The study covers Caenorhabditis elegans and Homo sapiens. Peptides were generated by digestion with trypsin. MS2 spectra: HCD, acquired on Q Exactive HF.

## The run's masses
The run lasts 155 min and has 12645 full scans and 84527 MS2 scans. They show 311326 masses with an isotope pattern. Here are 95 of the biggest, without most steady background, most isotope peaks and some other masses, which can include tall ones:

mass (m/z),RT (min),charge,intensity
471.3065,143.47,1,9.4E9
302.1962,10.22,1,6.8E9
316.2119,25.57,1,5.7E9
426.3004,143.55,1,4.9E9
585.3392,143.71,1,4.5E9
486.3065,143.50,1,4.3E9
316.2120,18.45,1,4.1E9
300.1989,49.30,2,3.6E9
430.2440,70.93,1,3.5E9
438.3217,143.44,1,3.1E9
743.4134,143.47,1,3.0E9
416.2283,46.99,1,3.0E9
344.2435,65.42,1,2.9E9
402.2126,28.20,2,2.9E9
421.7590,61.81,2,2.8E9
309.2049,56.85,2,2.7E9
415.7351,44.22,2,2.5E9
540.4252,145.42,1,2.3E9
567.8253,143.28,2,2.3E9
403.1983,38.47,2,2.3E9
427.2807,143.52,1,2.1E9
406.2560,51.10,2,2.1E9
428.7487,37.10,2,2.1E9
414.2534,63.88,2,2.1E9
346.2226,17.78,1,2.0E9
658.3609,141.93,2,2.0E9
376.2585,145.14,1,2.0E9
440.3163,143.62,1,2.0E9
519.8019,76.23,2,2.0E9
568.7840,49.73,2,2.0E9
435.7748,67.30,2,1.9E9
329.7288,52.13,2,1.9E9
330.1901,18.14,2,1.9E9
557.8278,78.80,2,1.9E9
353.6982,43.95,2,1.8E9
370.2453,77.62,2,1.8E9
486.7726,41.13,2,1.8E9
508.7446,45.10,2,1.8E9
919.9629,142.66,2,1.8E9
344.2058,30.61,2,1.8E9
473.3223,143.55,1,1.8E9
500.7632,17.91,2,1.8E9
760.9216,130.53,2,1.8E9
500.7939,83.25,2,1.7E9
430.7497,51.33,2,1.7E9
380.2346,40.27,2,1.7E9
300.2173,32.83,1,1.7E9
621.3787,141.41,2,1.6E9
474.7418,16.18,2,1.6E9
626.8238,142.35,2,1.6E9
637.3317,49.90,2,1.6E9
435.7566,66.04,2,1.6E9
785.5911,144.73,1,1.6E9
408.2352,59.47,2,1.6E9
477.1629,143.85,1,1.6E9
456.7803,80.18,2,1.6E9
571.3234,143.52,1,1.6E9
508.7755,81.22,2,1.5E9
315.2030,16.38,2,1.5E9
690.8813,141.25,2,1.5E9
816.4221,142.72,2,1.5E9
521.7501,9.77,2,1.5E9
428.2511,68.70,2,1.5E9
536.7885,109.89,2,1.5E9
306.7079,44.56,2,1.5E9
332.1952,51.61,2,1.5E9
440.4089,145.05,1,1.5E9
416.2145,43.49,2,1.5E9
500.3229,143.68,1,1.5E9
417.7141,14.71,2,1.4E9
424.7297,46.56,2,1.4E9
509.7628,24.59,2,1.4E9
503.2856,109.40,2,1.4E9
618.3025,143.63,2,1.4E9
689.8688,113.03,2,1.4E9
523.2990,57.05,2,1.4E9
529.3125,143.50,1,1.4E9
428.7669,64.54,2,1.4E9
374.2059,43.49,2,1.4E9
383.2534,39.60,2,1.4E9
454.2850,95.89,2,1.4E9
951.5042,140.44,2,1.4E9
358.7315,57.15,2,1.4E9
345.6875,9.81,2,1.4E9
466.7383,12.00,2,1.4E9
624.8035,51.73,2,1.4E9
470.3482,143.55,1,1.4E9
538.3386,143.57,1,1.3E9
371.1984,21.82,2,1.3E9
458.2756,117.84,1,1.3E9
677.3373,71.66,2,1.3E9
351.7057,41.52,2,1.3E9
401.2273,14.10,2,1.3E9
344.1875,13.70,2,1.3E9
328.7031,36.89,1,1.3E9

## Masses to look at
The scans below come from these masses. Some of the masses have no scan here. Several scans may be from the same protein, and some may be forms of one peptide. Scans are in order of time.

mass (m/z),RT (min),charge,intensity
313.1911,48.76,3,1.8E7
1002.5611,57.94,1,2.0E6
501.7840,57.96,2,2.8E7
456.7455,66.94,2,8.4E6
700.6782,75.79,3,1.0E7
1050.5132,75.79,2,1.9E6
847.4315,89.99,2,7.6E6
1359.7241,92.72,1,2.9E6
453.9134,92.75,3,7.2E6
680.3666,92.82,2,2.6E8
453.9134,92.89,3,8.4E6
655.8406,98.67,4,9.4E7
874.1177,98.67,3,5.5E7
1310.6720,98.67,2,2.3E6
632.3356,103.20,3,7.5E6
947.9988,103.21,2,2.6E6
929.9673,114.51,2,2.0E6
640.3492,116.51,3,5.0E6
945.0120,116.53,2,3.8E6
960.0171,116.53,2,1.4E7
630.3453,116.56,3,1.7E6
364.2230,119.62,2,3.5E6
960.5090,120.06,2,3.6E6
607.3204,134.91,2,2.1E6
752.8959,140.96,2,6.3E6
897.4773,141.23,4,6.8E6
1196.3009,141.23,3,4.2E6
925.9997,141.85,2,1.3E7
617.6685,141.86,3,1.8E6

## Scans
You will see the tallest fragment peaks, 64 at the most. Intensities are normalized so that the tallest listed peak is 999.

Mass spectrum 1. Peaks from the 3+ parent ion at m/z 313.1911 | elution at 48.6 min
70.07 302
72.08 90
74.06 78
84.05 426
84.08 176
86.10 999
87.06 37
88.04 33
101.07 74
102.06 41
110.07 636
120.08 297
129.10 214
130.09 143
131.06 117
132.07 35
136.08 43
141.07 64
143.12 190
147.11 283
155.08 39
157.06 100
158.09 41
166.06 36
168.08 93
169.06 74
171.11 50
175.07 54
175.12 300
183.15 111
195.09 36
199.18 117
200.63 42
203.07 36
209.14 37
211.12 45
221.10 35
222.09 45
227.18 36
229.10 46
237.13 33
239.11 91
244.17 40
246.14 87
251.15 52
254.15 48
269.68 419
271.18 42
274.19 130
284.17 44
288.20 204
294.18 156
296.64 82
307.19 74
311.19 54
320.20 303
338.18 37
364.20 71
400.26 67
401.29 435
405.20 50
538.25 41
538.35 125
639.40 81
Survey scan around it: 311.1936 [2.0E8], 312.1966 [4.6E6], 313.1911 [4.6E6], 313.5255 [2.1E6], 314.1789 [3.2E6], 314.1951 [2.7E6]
Suggested sequence: QGLTHLIR
Chance of being right: 99%
From: Peptidase_M16 domain-containing protein (ucr-2.1, G5EDD1)
Peak assignments: 175.12 y1+ +R, 288.20 y2+ +I, 401.29 y3+ +L, 538.35 y4+ +H, 269.68 y4++, 639.40 y5+ +T, 320.20 y5++, 311.19 y5-H2O++, 168.08 b2-H2O+, 169.06 b2-NH3+, 101.07 a1+, 158.09 a2+, 271.18 a3+, 307.19 prec-H2O+++, 143.12 int GL-CO, 171.11 int GL, 199.18 int LI-CO, 211.12 int TH-CO, 221.10 int TH-H2O, 227.18 int LI, 239.11 int TH, 251.15 int HL, 74.06 imm(T), 84.05 imm(Q-NH3), 86.10 imm(L/I), 110.07 imm(H)

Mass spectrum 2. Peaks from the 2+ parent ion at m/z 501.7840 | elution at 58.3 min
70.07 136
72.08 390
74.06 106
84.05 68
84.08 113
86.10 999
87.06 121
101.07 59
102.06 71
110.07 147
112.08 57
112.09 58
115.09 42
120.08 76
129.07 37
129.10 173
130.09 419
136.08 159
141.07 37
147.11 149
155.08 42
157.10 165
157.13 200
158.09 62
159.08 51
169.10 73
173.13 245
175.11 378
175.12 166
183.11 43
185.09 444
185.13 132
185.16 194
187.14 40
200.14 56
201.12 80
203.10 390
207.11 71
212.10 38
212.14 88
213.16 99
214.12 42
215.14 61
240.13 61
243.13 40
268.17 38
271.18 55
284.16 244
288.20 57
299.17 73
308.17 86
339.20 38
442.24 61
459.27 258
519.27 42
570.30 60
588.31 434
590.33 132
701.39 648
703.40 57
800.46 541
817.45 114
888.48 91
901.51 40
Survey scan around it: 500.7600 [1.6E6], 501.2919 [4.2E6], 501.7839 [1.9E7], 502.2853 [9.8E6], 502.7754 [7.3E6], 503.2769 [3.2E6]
Suggested sequence: TTVLENGLR
Chance of being right: 99%
From: Peptidase_M16 domain-containing protein (ucr-2.1, G5EDD1)
Peak assignments: 175.12 y1+ +R, 288.20 y2+ +L, 459.27 y4+ +NG, 588.31 y5+ +E, 701.39 y6+ +L, 800.46 y7+ +V, 901.51 y8+ +T, 203.10 b2+ +TT, 158.09 y1-NH3+, 271.18 y2-NH3+, 442.24 y4-NH3+, 570.30 y5-H2O+, 185.09 b2-H2O+, 284.16 b3-H2O+, 74.06 a1+, 175.11 a2+, 173.13 int TV-CO, 183.11 int TV-H2O, 185.16 int VL-CO, 201.12 int TV, 213.16 int VL, 215.14 int LE-CO, 243.13 int LE, 72.08 imm(V), 84.05 imm(E-H2O), 86.10 imm(L/I), 87.06 imm(N), 102.06 imm(E), 112.09 imm(R-NH3)

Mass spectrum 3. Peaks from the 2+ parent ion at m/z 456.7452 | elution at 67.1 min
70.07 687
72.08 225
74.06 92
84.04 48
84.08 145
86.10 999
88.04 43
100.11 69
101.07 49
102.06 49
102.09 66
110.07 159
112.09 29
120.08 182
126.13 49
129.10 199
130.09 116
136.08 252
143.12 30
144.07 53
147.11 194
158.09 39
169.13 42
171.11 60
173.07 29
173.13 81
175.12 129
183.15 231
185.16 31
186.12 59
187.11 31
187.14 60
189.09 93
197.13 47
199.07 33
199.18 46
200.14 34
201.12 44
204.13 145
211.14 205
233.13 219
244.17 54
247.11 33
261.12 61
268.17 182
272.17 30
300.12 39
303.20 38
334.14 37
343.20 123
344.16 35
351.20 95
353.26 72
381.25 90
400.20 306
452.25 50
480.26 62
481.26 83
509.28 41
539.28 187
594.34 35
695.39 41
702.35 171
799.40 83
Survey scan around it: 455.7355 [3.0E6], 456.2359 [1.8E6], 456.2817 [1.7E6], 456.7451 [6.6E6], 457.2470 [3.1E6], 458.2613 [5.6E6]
Suggested sequence: LPYSTFGK
Chance of being right: 99%
From: D-2-hydroxyglutarate dehydrogenase, mitochondrial (dhgd-1, G5EE46)
Peak assignments: 147.11 y1+ +K, 204.13 y2+ +G, 351.20 y3+ +F, 452.25 y4+ +T, 539.28 y5+ +S, 702.35 y6+ +Y, 799.40 y7+ +P, 400.20 y7++, 211.14 b2+ +LP, 129.10 y1-H2O+, 130.09 y1-NH3+, 186.12 y2-H2O+, 187.11 y2-NH3+, 183.15 a2+, 189.09 int ST, 233.13 int PY-CO, 261.12 int PY, 70.07 imm(P), 74.06 imm(T), 84.08 imm(K-NH3), 86.10 imm(L/I), 120.08 imm(F), 136.08 imm(Y)

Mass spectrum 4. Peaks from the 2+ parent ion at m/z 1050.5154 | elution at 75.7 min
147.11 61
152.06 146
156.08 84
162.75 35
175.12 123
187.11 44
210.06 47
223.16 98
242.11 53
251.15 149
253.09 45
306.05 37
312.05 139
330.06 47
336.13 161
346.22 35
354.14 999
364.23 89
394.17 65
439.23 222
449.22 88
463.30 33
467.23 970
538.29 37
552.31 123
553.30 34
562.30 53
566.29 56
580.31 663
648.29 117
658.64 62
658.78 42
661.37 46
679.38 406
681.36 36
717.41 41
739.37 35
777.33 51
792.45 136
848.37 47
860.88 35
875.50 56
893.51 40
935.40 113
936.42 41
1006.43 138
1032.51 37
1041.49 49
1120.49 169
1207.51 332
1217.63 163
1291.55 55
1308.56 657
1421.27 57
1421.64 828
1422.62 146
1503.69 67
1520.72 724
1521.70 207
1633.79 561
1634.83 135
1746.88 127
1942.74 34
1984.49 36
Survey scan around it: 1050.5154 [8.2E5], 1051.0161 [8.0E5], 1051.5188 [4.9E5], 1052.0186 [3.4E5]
Suggested sequence: TDHLIVLTSNASAEQNC[+57.0215]AR
Chance of being right: 99%
From: Major sperm protein (CELE_F21H7.5, O45386)
Peak assignments: 175.12 y1+ +R, 648.29 y5+, 777.33 y6+ +E, 848.37 y7+ +A, 935.40 y8+ +S, 1006.43 y9+ +A, 1120.49 y10+ +N, 1207.51 y11+ +S, 1308.56 y12+ +T, 1421.64 y13+ +L, 1520.72 y14+ +V, 1633.79 y15+ +I, 1746.88 y16+ +L, 354.14 b3+ +TDH, 467.23 b4+ +L, 580.31 b5+ +I, 679.38 b6+ +V, 792.45 b7+ +L, 893.51 b8+ +T, 1291.55 y12-NH3+, 1503.69 y14-NH3+, 336.13 b3-H2O+, 449.22 b4-H2O+, 562.30 b5-H2O+, 661.37 b6-H2O+, 875.50 b8-H2O+, 439.23 a4+, 552.31 a5+, 1041.49 prec-H2O++, 223.16 int HL-CO, 251.15 int HL, 253.09 int DH, 364.23 int HLI, 463.30 int HLIV

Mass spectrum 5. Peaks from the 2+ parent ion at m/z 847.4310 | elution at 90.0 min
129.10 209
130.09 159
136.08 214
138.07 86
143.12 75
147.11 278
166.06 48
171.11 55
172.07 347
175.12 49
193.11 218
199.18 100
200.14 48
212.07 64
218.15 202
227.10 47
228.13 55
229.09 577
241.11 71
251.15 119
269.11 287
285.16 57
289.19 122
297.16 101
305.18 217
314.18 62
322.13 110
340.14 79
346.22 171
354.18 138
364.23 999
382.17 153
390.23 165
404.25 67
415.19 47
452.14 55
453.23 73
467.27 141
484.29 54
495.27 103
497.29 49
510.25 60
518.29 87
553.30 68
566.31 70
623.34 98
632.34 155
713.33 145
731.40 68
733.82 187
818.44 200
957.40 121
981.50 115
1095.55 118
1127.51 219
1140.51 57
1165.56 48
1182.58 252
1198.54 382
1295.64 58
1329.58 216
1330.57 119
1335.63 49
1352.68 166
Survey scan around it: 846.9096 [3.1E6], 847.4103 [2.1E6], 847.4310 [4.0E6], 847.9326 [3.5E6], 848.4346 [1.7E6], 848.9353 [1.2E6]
Suggested sequence: NGGLGLSNYSVNNVSAK
Chance of being right: 99%
From: Peptidase_M16 domain-containing protein (ucr-2.1, G5EDD1)
Peak assignments: 147.11 y1+ +K, 218.15 y2+ +A, 305.18 y3+ +S, 404.25 y4+ +V, 518.29 y5+ +N, 632.34 y6+ +N, 731.40 y7+ +V, 818.44 y8+ +S, 981.50 y9+ +Y, 1095.55 y10+ +N, 1182.58 y11+ +S, 1352.68 y13+ +GL, 172.07 b2+ +NG, 229.09 b3+ +G, 129.10 y1-H2O+, 130.09 y1-NH3+, 200.14 y2-H2O+, 1165.56 y11-NH3+, 212.07 b3-NH3+, 382.17 b5-NH3+, 228.13 int GGL, 285.16 int GGLG, 415.19 int SVNN, 136.08 imm(Y)
Another precursor seems to contribute: LLHMAGIEDC[+57.0215]YTAAK [z=2] - 289.19 y3+, 364.23 b3+, 390.23 y4+, 495.27 b4+, 553.30 y5+, 566.31 b5+, 623.34 b6+, 713.33 y6+, 957.40 y8+, 1127.51 y10+, 1140.51 b10+, 1198.54 y11+, 1329.58 y12+

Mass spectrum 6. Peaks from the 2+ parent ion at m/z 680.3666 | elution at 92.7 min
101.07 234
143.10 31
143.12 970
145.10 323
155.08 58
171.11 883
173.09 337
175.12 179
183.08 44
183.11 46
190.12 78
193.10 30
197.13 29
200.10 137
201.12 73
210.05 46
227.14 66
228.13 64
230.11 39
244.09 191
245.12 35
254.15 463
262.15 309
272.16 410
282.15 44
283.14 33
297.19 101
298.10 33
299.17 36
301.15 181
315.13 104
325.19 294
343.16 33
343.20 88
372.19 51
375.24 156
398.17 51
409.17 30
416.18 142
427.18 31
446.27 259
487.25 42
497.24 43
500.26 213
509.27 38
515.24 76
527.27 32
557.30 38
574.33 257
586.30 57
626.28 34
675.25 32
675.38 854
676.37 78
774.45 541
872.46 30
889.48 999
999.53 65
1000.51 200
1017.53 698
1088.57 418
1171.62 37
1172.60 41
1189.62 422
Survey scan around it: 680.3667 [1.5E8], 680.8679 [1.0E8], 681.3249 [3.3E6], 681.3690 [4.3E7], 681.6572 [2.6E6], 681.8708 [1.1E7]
Suggested sequence: AVTAQDVTQALSR
Chance of being right: 99%
From: Peptidase_M16 domain-containing protein (ucr-2.1, G5EDD1)
Peak assignments: 175.12 y1+ +R, 262.15 y2+ +S, 375.24 y3+ +L, 446.27 y4+ +A, 574.33 y5+ +Q, 675.38 y6+ +T, 774.45 y7+ +V, 889.48 y8+ +D, 1017.53 y9+ +Q, 509.27 y9++, 1088.57 y10+ +A, 1189.62 y11+ +T, 171.11 b2+ +AV, 272.16 b3+ +T, 343.20 b4+ +A, 245.12 y2-NH3+, 557.30 y5-NH3+, 999.53 y9-H2O+, 1000.51 y9-NH3+, 500.26 y9-H2O++, 1171.62 y11-H2O+, 1172.60 y11-NH3+, 254.15 b3-H2O+, 325.19 b4-H2O+, 143.12 a2+, 145.10 int TA-CO, 155.08 int TA-H2O, 173.09 int TA, 183.11 int VT-H2O, 200.10 int AQ, 201.12 int VT, 230.11 int TQ, 244.09 int QD, 283.14 int TAQ-H2O, 301.15 int TAQ, 315.13 int AQD, 343.16 int QDV, 416.18 int TAQD, 101.07 imm(Q)

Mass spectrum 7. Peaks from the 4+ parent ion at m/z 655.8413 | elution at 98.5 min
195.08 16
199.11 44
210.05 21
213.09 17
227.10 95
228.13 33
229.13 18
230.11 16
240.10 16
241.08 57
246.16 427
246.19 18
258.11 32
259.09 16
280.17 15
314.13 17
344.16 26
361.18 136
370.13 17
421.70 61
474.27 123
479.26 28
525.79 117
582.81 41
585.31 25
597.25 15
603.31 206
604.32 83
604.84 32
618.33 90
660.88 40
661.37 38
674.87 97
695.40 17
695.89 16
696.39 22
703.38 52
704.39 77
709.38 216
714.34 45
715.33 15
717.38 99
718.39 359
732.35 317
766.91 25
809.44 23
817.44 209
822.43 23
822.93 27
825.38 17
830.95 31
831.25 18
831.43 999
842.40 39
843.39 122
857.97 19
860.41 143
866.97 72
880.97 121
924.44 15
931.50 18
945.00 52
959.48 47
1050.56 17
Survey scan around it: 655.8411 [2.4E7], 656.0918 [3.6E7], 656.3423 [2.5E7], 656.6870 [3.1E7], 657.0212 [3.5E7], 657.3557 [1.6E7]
Suggested sequence: LDSLRPRPDNALSPEVQEEIDAR
Chance of being right: 99%
From: Cytochrome c oxidase polypeptide VIIc (CELE_F29B9.11, Q9GYI1)
Peak assignments: 246.16 y2+ +AR, 361.18 y3+ +D, 474.27 y4+ +I, 603.31 y5+ +E, 732.35 y6+ +E, 860.41 y7+ +Q, 959.48 y8+ +V, 280.17 b7+++, 525.79 b9++ +PD, 582.81 b10++ +N, 618.33 b11++ +A, 674.87 b12++ +L, 718.39 b13++ +S, 479.26 b13+++, 766.91 b14++ +P, 831.43 b15++ +E, 880.97 b16++ +V, 945.00 b17++ +Q, 229.13 y2-NH3+, 344.16 y3-NH3+, 714.34 y6-H2O+, 715.33 y6-NH3+, 842.40 y7-H2O+, 843.39 y7-NH3+, 421.70 y7-H2O++, 709.38 b13-H2O++, 822.43 b15-H2O++, 822.93 b15-NH3++, 199.11 int PE-CO, 213.09 int PD, 227.10 int PE, 228.13 int VQ, 230.11 int QE-CO, 240.10 int QE-H2O, 241.08 int EE-H2O, 258.11 int QE, 259.09 int EE, 314.13 int SPE

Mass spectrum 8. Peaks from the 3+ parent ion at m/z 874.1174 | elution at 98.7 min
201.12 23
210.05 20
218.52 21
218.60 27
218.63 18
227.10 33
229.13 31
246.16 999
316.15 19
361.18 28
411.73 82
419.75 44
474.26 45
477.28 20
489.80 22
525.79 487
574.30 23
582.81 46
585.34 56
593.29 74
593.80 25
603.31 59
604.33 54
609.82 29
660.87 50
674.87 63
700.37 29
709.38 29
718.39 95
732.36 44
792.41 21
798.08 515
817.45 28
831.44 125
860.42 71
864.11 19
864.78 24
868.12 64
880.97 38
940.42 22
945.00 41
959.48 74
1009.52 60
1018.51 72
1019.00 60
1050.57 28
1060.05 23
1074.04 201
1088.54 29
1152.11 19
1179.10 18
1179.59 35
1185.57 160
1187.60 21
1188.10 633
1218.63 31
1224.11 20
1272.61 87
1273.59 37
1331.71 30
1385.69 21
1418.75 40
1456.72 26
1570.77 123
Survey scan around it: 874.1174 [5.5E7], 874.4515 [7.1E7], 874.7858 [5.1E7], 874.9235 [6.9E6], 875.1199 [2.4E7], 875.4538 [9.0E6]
Same neutral mass as scan 7, at another charge and at about the same time. The peaks in common include that scan's b17++, y2+, y3+, y4+, y5+, y6+, y7+ and y8+.
Suggested sequence: LDSLRPRPDNALSPEVQEEIDAR
Chance of being right: 99%
From: Cytochrome c oxidase polypeptide VIIc (CELE_F29B9.11, Q9GYI1)
Peak assignments: 246.16 y2+ +AR, 361.18 y3+ +D, 474.26 y4+ +I, 603.31 y5+ +E, 732.36 y6+ +E, 860.42 y7+ +Q, 959.48 y8+ +V, 1088.54 y9+ +E, 1185.57 y10+ +P, 593.29 y10++, 1272.61 y11+ +S, 1385.69 y12+ +L, 1456.72 y13+ +A, 1570.77 y14+ +N, 1018.51 y18++, 798.08 y21+++ +SLR, 316.15 b3+ +LDS, 585.34 b5+ +LR, 419.75 b7++ +PR, 1050.57 b9+ +PD, 525.79 b9++, 582.81 b10++ +N, 674.87 b12++ +AL, 718.39 b13++ +S, 831.44 b15++ +PE, 880.97 b16++ +V, 945.00 b17++ +Q, 1009.52 b18++ +E, 1074.04 b19++ +E, 1188.10 b21++ +ID, 229.13 y2-NH3+, 1187.60 y21-H2O++, 574.30 b10-NH3++, 1218.63 b11-NH3+, 609.82 b11-NH3++, 1331.71 b12-NH3+, 1418.75 b13-NH3+, 709.38 b13-H2O++, 1179.10 b21-H2O++, 1179.59 b21-NH3++, 201.12 a2+, 868.12 prec-H2O+++, 227.10 int PE

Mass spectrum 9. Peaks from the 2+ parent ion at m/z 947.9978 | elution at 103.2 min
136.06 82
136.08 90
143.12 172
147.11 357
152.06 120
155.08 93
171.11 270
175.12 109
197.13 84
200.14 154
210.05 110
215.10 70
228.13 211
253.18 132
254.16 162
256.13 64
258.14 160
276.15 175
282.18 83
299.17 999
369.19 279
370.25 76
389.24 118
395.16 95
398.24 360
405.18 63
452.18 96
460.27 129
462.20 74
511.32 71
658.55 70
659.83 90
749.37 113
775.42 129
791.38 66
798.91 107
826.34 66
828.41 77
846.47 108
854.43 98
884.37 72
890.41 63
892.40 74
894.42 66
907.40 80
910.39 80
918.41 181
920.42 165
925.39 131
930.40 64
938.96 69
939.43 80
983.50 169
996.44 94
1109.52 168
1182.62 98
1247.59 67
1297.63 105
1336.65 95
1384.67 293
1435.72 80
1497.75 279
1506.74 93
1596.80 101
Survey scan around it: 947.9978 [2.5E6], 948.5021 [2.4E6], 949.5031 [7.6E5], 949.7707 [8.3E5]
Suggested sequence: AVQVLSDAQHASEVALEK
Chance of being right: 99%
From: Peptidase_M16 domain-containing protein (ucr-2.1, G5EDD1)
Peak assignments: 147.11 y1+ +K, 276.15 y2+ +E, 389.24 y3+ +L, 460.27 y4+ +A, 775.42 y7+ +SEV, 846.47 y8+ +A, 983.50 y9+ +H, 1182.62 y11+ +AQ, 1297.63 y12+ +D, 1384.67 y13+ +S, 1497.75 y14+ +L, 749.37 y14++, 1596.80 y15+ +V, 798.91 y15++, 171.11 b2+ +AV, 299.17 b3+ +Q, 398.24 b4+ +V, 511.32 b5+ +L, 1336.65 b13+, 1435.72 b14+ +V, 1506.74 b15+ +A, 258.14 y2-H2O+, 854.43 y16-NH3++, 659.83 b13-H2O++, 143.12 a2+, 370.25 a4+, 200.14 int VQ-CO, 228.13 int VQ

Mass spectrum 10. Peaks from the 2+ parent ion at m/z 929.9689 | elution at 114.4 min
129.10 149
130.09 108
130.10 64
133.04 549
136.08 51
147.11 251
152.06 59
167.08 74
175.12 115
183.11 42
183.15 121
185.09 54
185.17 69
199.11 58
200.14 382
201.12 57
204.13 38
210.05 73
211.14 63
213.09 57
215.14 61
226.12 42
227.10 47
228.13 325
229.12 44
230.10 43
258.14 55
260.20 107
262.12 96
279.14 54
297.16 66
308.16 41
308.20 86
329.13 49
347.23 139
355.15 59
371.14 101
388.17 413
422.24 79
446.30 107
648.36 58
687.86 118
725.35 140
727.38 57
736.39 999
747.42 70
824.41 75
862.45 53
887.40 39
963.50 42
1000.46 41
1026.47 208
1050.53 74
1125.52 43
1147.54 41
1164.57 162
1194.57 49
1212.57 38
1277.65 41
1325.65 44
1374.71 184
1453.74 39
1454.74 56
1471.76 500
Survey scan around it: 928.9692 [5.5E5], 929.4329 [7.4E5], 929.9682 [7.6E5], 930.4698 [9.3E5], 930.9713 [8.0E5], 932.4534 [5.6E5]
Suggested sequence: NLC[+57.0215]PPINSTDVSDVSIK
Chance of being right: 99%
From: a variant or close relative of Major sperm protein (CELE_F21H7.5, O45386)
Peak assignments: 147.11 y1+ +K, 260.20 y2+ +I, 347.23 y3+ +S, 446.30 y4+ +V, 648.36 y6+ +SD, 747.42 y7+ +V, 862.45 y8+ +D, 963.50 y9+ +T, 1050.53 y10+ +S, 1164.57 y11+ +N, 1277.65 y12+ +I, 1374.71 y13+ +P, 687.86 y13++, 1471.76 y14+ +P, 736.39 y14++, 228.13 b2+ +NL, 388.17 b3+ +C[+57.0215], 129.10 y1-H2O+, 130.09 y1-NH3+, 1147.54 y11-NH3+, 1453.74 y14-H2O+, 1454.74 y14-NH3+, 727.38 y14-H2O++, 371.14 b3-NH3+, 200.14 a2+, 183.11 int SI-H2O, 183.15 int PI-CO, 201.12 int SI, 211.14 int PI, 308.20 int PPI, 422.24 int PPIN, 133.04 imm(C(cam))

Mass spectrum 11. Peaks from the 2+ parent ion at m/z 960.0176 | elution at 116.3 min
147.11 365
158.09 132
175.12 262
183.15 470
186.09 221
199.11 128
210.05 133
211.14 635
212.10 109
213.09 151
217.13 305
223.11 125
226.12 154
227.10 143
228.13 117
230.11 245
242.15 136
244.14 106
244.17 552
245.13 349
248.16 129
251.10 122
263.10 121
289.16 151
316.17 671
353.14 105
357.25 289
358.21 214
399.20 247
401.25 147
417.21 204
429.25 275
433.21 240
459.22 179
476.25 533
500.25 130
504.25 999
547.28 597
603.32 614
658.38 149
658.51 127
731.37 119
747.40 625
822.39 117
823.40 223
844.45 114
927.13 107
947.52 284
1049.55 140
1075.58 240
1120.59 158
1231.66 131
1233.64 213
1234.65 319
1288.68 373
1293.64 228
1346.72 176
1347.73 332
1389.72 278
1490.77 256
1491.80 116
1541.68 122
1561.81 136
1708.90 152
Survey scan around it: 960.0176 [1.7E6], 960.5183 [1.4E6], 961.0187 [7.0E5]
Suggested sequence: LPFATTGGVQTVSIANNTK
Chance of being right: 99%
From: Major sperm protein (CELE_F21H7.5, O45386)
Peak assignments: 147.11 y1+ +K, 248.16 y2+ +T, 476.25 y4+ +NN, 547.28 y5+ +A, 747.40 y7+ +SI, 947.52 y9+ +TV, 1075.58 y10+ +Q, 1231.66 y12+ +GV, 1288.68 y13+ +G, 1389.72 y14+ +T, 1490.77 y15+ +T, 1561.81 y16+ +A, 1708.90 y17+ +F, 211.14 b2+ +LP, 358.21 b3+ +F, 429.25 b4+ +A, 844.45 b9+, 459.22 y4-NH3+, 183.15 a2+, 401.25 a4+, 316.17 int PFA, 417.21 int PFAT

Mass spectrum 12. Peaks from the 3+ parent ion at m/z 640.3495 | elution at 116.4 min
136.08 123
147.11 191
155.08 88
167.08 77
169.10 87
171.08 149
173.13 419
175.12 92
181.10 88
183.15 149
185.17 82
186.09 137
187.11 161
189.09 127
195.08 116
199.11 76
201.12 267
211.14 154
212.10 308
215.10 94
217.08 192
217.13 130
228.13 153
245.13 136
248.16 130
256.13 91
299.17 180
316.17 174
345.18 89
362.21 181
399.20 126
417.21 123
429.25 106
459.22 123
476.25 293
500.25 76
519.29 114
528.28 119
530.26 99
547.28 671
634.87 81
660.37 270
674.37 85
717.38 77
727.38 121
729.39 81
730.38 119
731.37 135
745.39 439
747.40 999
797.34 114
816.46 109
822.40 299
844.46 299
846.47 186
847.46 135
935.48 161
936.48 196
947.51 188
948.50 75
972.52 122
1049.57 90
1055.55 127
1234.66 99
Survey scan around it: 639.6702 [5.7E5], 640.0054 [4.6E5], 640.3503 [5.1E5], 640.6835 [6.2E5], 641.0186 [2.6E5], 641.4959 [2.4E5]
Same neutral mass as scan 11, at another charge and at about the same time. Recurring here: that scan's b4+, b9+, y1+, y2+, y4+, y5+, y7+ and y9+.
Suggested sequence: LPFATTGGVQTVSIANNTK
Chance of being right: 99%
From: Major sperm protein (CELE_F21H7.5, O45386)
Peak assignments: 147.11 y1+ +K, 248.16 y2+ +T, 362.21 y3+ +N, 476.25 y4+ +N, 547.28 y5+ +A, 660.37 y6+ +I, 747.40 y7+ +S, 846.47 y8+ +V, 947.51 y9+ +T, 211.14 b2+ +LP, 429.25 b4+ +FA, 745.39 b8+, 844.46 b9+ +V, 972.52 b10+ +Q, 345.18 y3-NH3+, 530.26 y5-NH3+, 729.39 y7-H2O+, 730.38 y7-NH3+, 727.38 b8-H2O+, 1055.55 b11-H2O+, 183.15 a2+, 816.46 a9+, 169.10 int VS-H2O, 173.13 int TV-CO, 186.09 int AN, 187.11 int VS, 201.12 int TV, 217.13 int PF-CO, 228.13 int VQ, 245.13 int PF, 299.17 int IAN, 316.17 int PFA, 417.21 int PFAT

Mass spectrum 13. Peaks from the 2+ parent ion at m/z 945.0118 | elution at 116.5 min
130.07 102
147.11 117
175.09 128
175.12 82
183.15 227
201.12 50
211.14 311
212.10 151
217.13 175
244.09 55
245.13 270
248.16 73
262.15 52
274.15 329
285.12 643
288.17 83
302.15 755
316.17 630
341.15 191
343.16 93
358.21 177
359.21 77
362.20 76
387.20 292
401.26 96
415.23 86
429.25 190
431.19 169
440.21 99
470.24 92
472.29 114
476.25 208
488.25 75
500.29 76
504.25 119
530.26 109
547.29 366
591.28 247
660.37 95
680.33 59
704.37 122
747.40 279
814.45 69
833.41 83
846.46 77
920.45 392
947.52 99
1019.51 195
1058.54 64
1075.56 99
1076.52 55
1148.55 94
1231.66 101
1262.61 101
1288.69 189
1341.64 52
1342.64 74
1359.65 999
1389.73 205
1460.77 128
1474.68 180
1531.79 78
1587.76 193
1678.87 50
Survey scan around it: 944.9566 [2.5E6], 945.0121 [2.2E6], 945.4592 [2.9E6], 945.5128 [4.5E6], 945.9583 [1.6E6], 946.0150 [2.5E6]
Suggested sequence: LPFAATGGVQTVSIANNTK
Chance of being right: 99%
From: a variant or close relative of Major sperm protein (CELE_F21H7.5, O45386)
Peak assignments: 147.11 y1+ +K, 248.16 y2+ +T, 362.20 y3+ +N, 476.25 y4+ +N, 547.29 y5+ +A, 660.37 y6+ +I, 747.40 y7+ +S, 846.46 y8+ +V, 947.52 y9+ +T, 1075.56 y10+ +Q, 1231.66 y12+ +GV, 1288.69 y13+ +G, 1389.73 y14+ +T, 1460.77 y15+ +A, 1531.79 y16+ +A, 1678.87 y17+ +F, 211.14 b2+ +LP, 358.21 b3+ +F, 429.25 b4+ +A, 500.29 b5+ +A, 814.45 b9+, 530.26 y5-NH3+, 1058.54 y10-NH3+, 183.15 a2+, 401.26 a4+, 472.29 a5+, 316.17 int PFA, 387.20 int PFAA, 488.25 int PFAAT

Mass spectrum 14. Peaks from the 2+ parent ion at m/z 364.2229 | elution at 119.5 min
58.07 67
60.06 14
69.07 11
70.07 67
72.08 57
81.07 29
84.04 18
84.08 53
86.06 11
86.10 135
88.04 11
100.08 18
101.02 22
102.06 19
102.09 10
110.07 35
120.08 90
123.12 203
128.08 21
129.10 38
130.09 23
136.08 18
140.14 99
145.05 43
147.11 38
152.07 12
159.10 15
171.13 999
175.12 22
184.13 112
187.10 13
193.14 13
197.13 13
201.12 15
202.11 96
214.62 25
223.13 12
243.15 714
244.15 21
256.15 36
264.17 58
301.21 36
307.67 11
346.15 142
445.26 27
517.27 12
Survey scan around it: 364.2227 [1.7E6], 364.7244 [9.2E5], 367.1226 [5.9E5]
Suggested sequence: not identified

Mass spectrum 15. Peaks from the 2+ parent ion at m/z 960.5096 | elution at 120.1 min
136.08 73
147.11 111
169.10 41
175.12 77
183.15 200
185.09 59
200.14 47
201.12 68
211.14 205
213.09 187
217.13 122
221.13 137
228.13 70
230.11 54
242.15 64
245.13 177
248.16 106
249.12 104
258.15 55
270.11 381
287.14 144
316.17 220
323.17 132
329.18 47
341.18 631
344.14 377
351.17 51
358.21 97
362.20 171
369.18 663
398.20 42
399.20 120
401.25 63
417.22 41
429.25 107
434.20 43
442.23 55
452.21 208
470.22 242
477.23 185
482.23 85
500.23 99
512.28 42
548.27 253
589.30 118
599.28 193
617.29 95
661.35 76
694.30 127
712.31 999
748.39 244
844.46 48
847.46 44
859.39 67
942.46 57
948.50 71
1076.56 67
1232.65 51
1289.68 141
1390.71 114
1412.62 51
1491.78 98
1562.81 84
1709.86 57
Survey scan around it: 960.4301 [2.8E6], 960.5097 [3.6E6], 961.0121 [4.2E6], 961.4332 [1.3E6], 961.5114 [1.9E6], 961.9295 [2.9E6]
Against scan 12, this peptide measures about 0.98 Da heavier. Shared peaks include scan 12's b2+, b4+, b9+, y1+, y2+ and y3+. Shifted by that mass: that scan's y4+ to 477.23, y5+ to 548.27, y6+ to 661.35, y7+ to 748.39, y8+ to 847.46.
Suggested sequence: LPFATTGGVQTVSIAN[+0.9840]NTK
Chance of being right: 98%
From: Major sperm protein (CELE_F21H7.5, O45386)
Peak assignments: 147.11 y1+ +K, 248.16 y2+ +T, 362.20 y3+ +N, 477.23 y4+ +N[+0.9840], 548.27 y5+ +A, 661.35 y6+ +I, 748.39 y7+ +S, 847.46 y8+ +V, 948.50 y9+ +T, 1076.56 y10+ +Q, 1232.65 y12+ +GV, 1289.68 y13+ +G, 1390.71 y14+ +T, 1562.81 y16+ +AT, 1709.86 y17+ +F, 211.14 b2+ +LP, 358.21 b3+ +F, 429.25 b4+ +A, 844.46 b9+, 512.28 b5-H2O+, 183.15 a2+, 401.25 a4+, 316.17 int PFA, 329.18 int VQT, 417.22 int PFAT

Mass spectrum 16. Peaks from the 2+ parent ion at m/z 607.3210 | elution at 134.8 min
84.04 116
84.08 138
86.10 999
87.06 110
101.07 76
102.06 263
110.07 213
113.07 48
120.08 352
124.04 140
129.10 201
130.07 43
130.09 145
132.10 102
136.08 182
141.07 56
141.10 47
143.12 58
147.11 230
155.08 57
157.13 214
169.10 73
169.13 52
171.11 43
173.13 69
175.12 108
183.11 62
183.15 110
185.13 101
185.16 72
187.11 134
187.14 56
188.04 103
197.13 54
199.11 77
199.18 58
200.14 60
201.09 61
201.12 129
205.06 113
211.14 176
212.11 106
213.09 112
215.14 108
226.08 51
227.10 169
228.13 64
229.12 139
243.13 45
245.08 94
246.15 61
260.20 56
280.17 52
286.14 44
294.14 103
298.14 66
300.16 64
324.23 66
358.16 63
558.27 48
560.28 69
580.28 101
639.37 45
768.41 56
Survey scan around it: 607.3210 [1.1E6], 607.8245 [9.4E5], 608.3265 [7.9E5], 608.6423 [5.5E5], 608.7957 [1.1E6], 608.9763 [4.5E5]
Suggested sequence: LPISVEEAENL
Chance of being right: 99%
From: Molybdate-anion transporter (samt-1, Q9N3A9)
Peak assignments: 132.10 y1+ +L, 246.15 y2+ +N, 211.14 b2+ +LP, 324.23 b3+ +I, 639.37 b6+ +SVE, 768.41 b7+ +E, 228.13 y2-H2O+, 229.12 y2-NH3+, 358.16 y3-NH3+, 183.15 a2+, 84.04 imm(E-H2O), 86.10 imm(L/I), 87.06 imm(N), 102.06 imm(E)

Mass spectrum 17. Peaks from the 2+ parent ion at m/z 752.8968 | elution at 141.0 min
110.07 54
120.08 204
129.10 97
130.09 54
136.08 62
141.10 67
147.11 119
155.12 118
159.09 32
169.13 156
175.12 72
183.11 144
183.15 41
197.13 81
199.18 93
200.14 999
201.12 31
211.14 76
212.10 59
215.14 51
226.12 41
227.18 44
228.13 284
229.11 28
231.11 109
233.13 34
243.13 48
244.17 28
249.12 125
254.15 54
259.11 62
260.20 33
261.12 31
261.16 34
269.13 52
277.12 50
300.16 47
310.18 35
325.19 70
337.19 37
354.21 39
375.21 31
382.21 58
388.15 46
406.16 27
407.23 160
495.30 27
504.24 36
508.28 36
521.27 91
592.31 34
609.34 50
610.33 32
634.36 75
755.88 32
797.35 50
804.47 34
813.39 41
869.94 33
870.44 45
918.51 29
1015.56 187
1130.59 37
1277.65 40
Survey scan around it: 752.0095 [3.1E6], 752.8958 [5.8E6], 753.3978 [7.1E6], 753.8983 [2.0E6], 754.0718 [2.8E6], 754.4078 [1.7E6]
Suggested sequence: NIFDPNGILNPYK
Chance of being right: 99%
From: D-2-hydroxyglutarate dehydrogenase, mitochondrial (dhgd-1, G5EE46)
Peak assignments: 147.11 y1+ +K, 310.18 y2+ +Y, 407.23 y3+ +P, 521.27 y4+ +N, 634.36 y5+ +L, 918.51 y8+ +NGI, 1015.56 y9+ +P, 508.28 y9++, 1130.59 y10+ +D, 1277.65 y11+ +F, 228.13 b2+ +NI, 375.21 b3+ +F, 129.10 y1-H2O+, 130.09 y1-NH3+, 504.24 y4-NH3+, 200.14 a2+, 199.18 int IL-CO, 212.10 int PN, 227.18 int IL, 233.13 int PY-CO, 261.12 int PY, 261.16 int IF, 269.13 int PNG, 325.19 int LNP, 382.21 int PNGI, 609.34 int PNGILN, 120.08 imm(F), 136.08 imm(Y)

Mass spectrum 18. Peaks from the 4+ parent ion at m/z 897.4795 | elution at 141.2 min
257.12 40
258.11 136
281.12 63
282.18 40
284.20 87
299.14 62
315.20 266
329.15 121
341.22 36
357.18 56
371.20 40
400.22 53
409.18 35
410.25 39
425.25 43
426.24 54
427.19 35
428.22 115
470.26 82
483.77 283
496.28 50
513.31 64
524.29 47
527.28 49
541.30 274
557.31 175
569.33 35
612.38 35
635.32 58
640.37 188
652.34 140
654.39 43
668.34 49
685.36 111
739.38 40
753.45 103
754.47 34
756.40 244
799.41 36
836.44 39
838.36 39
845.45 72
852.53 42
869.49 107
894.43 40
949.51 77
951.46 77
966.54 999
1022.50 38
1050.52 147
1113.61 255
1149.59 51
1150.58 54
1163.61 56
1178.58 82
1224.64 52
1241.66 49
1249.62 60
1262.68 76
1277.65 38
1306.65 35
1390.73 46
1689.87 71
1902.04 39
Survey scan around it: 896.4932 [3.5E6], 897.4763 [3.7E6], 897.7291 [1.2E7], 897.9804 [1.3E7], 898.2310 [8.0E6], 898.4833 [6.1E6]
Suggested sequence: LVAGEAVLVGVNVDHDTLVQAGSTQFPLAQNQPAK
Chance of being right: 99%
From: Peptidase_M16 domain-containing protein (ucr-2.1, G5EDD1)
Peak assignments: 315.20 y3+ +PAK, 557.31 y5+ +NQ, 685.36 y6+ +Q, 756.40 y7+ +A, 869.49 y8+ +L, 966.54 y9+ +P, 483.77 y9++, 1113.61 y10+ +F, 1241.66 y11+ +Q, 949.51 y18++, 284.20 b3+ +LVA, 341.22 b4+ +G, 470.26 b5+ +E, 541.30 b6+ +A, 640.37 b7+ +V, 753.45 b8+ +L, 1689.87 b17+, 845.45 b17++, 1902.04 b19+ +LV, 425.25 y4-H2O+, 426.24 y4-NH3+, 668.34 y6-NH3+, 739.38 y7-NH3+, 1224.64 y11-NH3+, 836.44 b17-H2O++, 513.31 a6+, 612.38 a7+, 257.12 int QAG, 258.11 int AGE, 282.18 int PLA, 329.15 int NVD, 357.18 int VAGE, 428.22 int VNVD, 652.34 int PLAQNQ

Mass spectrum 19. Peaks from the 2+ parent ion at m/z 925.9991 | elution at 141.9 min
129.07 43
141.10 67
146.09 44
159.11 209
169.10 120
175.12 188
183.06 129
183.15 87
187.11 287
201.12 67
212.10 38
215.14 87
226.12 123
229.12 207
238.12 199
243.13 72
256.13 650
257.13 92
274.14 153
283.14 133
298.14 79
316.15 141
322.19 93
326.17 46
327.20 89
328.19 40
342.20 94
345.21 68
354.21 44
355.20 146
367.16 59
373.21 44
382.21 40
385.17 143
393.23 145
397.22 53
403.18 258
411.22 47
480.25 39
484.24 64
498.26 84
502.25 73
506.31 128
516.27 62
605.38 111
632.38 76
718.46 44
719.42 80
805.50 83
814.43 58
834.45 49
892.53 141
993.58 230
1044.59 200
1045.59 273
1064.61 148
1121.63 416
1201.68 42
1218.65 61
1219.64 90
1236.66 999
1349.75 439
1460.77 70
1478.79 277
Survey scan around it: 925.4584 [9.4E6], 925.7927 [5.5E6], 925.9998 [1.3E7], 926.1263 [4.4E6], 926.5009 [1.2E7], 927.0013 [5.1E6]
Suggested sequence: VSSVELN[+0.9840]GATSSIVLAFR
Chance of being right: 99%
From: Peptidase_M16 domain-containing protein (ucr-2.1, G5EDD1)
Peak assignments: 175.12 y1+ +R, 322.19 y2+ +F, 393.23 y3+ +A, 506.31 y4+ +L, 605.38 y5+ +V, 718.46 y6+ +I, 805.50 y7+ +S, 892.53 y8+ +S, 993.58 y9+ +T, 1064.61 y10+ +A, 1121.63 y11+ +G, 1236.66 y12+ +N[+0.9840], 1349.75 y13+ +L, 1478.79 y14+ +E, 187.11 b2+ +VS, 274.14 b3+ +S, 373.21 b4+ +V, 502.25 b5+ +E, 1218.65 y12-H2O+, 1219.64 y12-NH3+, 1460.77 y14-H2O+, 169.10 b2-H2O+, 256.13 b3-H2O+, 355.20 b4-H2O+, 484.24 b5-H2O+, 159.11 a2+, 345.21 a4+, 129.07 int GA, 201.12 int SI, 215.14 int EL-CO, 229.12 int VE, 243.13 int EL, 298.14 int SVE-H2O, 316.15 int SVE, 342.20 int VEL, 403.18 int SSVE

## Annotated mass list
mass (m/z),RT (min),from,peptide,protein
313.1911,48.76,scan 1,QGLTHLIR,ucr-2.1
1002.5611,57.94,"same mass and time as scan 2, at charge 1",TTVLENGLR,ucr-2.1
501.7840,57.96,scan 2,TTVLENGLR,ucr-2.1
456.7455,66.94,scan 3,LPYSTFGK,dhgd-1
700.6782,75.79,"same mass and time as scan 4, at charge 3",TDHLIVLTSNASAEQNC[+57.0215]AR,Major sperm protein (O45386)
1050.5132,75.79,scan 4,TDHLIVLTSNASAEQNC[+57.0215]AR,Major sperm protein (O45386)
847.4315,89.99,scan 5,NGGLGLSNYSVNNVSAK,ucr-2.1
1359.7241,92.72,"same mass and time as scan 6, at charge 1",AVTAQDVTQALSR,ucr-2.1
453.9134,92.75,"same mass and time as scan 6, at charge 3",AVTAQDVTQALSR,ucr-2.1
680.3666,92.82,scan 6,AVTAQDVTQALSR,ucr-2.1
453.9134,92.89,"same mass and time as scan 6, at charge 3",AVTAQDVTQALSR,ucr-2.1
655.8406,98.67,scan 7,LDSLRPRPDNALSPEVQEEIDAR,Cytochrome c oxidase polypeptide VIIc (Q9GYI1)
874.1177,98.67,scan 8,LDSLRPRPDNALSPEVQEEIDAR,Cytochrome c oxidase polypeptide VIIc (Q9GYI1)
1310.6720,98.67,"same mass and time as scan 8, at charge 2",LDSLRPRPDNALSPEVQEEIDAR,Cytochrome c oxidase polypeptide VIIc (Q9GYI1)
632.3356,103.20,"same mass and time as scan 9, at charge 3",AVQVLSDAQHASEVALEK,ucr-2.1
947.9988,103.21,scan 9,AVQVLSDAQHASEVALEK,ucr-2.1
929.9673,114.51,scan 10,NLC[+57.0215]PPINSTDVSDVSIK,a variant or close relative of Major sperm protein (O45386)
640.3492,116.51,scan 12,LPFATTGGVQTVSIANNTK,Major sperm protein (O45386)
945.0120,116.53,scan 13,LPFAATGGVQTVSIANNTK,a variant or close relative of Major sperm protein (O45386)
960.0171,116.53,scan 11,LPFATTGGVQTVSIANNTK,Major sperm protein (O45386)
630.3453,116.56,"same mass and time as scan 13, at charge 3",LPFAATGGVQTVSIANNTK,a variant or close relative of Major sperm protein (O45386)
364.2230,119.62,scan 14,unassigned,-
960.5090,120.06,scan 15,LPFATTGGVQTVSIAN[+0.9840]NTK,Major sperm protein (O45386)
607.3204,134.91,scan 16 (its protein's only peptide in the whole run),LPISVEEAENL,samt-1 (rests on one peptide)
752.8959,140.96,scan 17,NIFDPNGILNPYK,dhgd-1
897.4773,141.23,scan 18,LVAGEAVLVGVNVDHDTLVQAGSTQFPLAQNQPAK,ucr-2.1
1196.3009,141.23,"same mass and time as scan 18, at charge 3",LVAGEAVLVGVNVDHDTLVQAGSTQFPLAQNQPAK,ucr-2.1
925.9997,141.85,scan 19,VSSVELN[+0.9840]GATSSIVLAFR,ucr-2.1
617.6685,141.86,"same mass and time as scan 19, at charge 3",VSSVELN[+0.9840]GATSSIVLAFR,ucr-2.1

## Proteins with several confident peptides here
- Scans 1, 2, 5, 6, 9, 18 and 19: 7 peptides of Peptidase_M16 domain-containing protein (ucr-2.1, G5EDD1). These scans cover residues 41-67, 78-85, 183-199, 209-243, 352-369 and 390-402 of its 424 residues.
- Scans 3 and 17: 2 peptides of D-2-hydroxyglutarate dehydrogenase, mitochondrial (dhgd-1, G5EE46). These scans cover residues 453-460 and 473-485 of its 487 residues.
- Scans 4, 10, 11, 12, 13 and 15: 4 peptides of Major sperm protein (CELE_F21H7.5, O45386) or of its close relatives.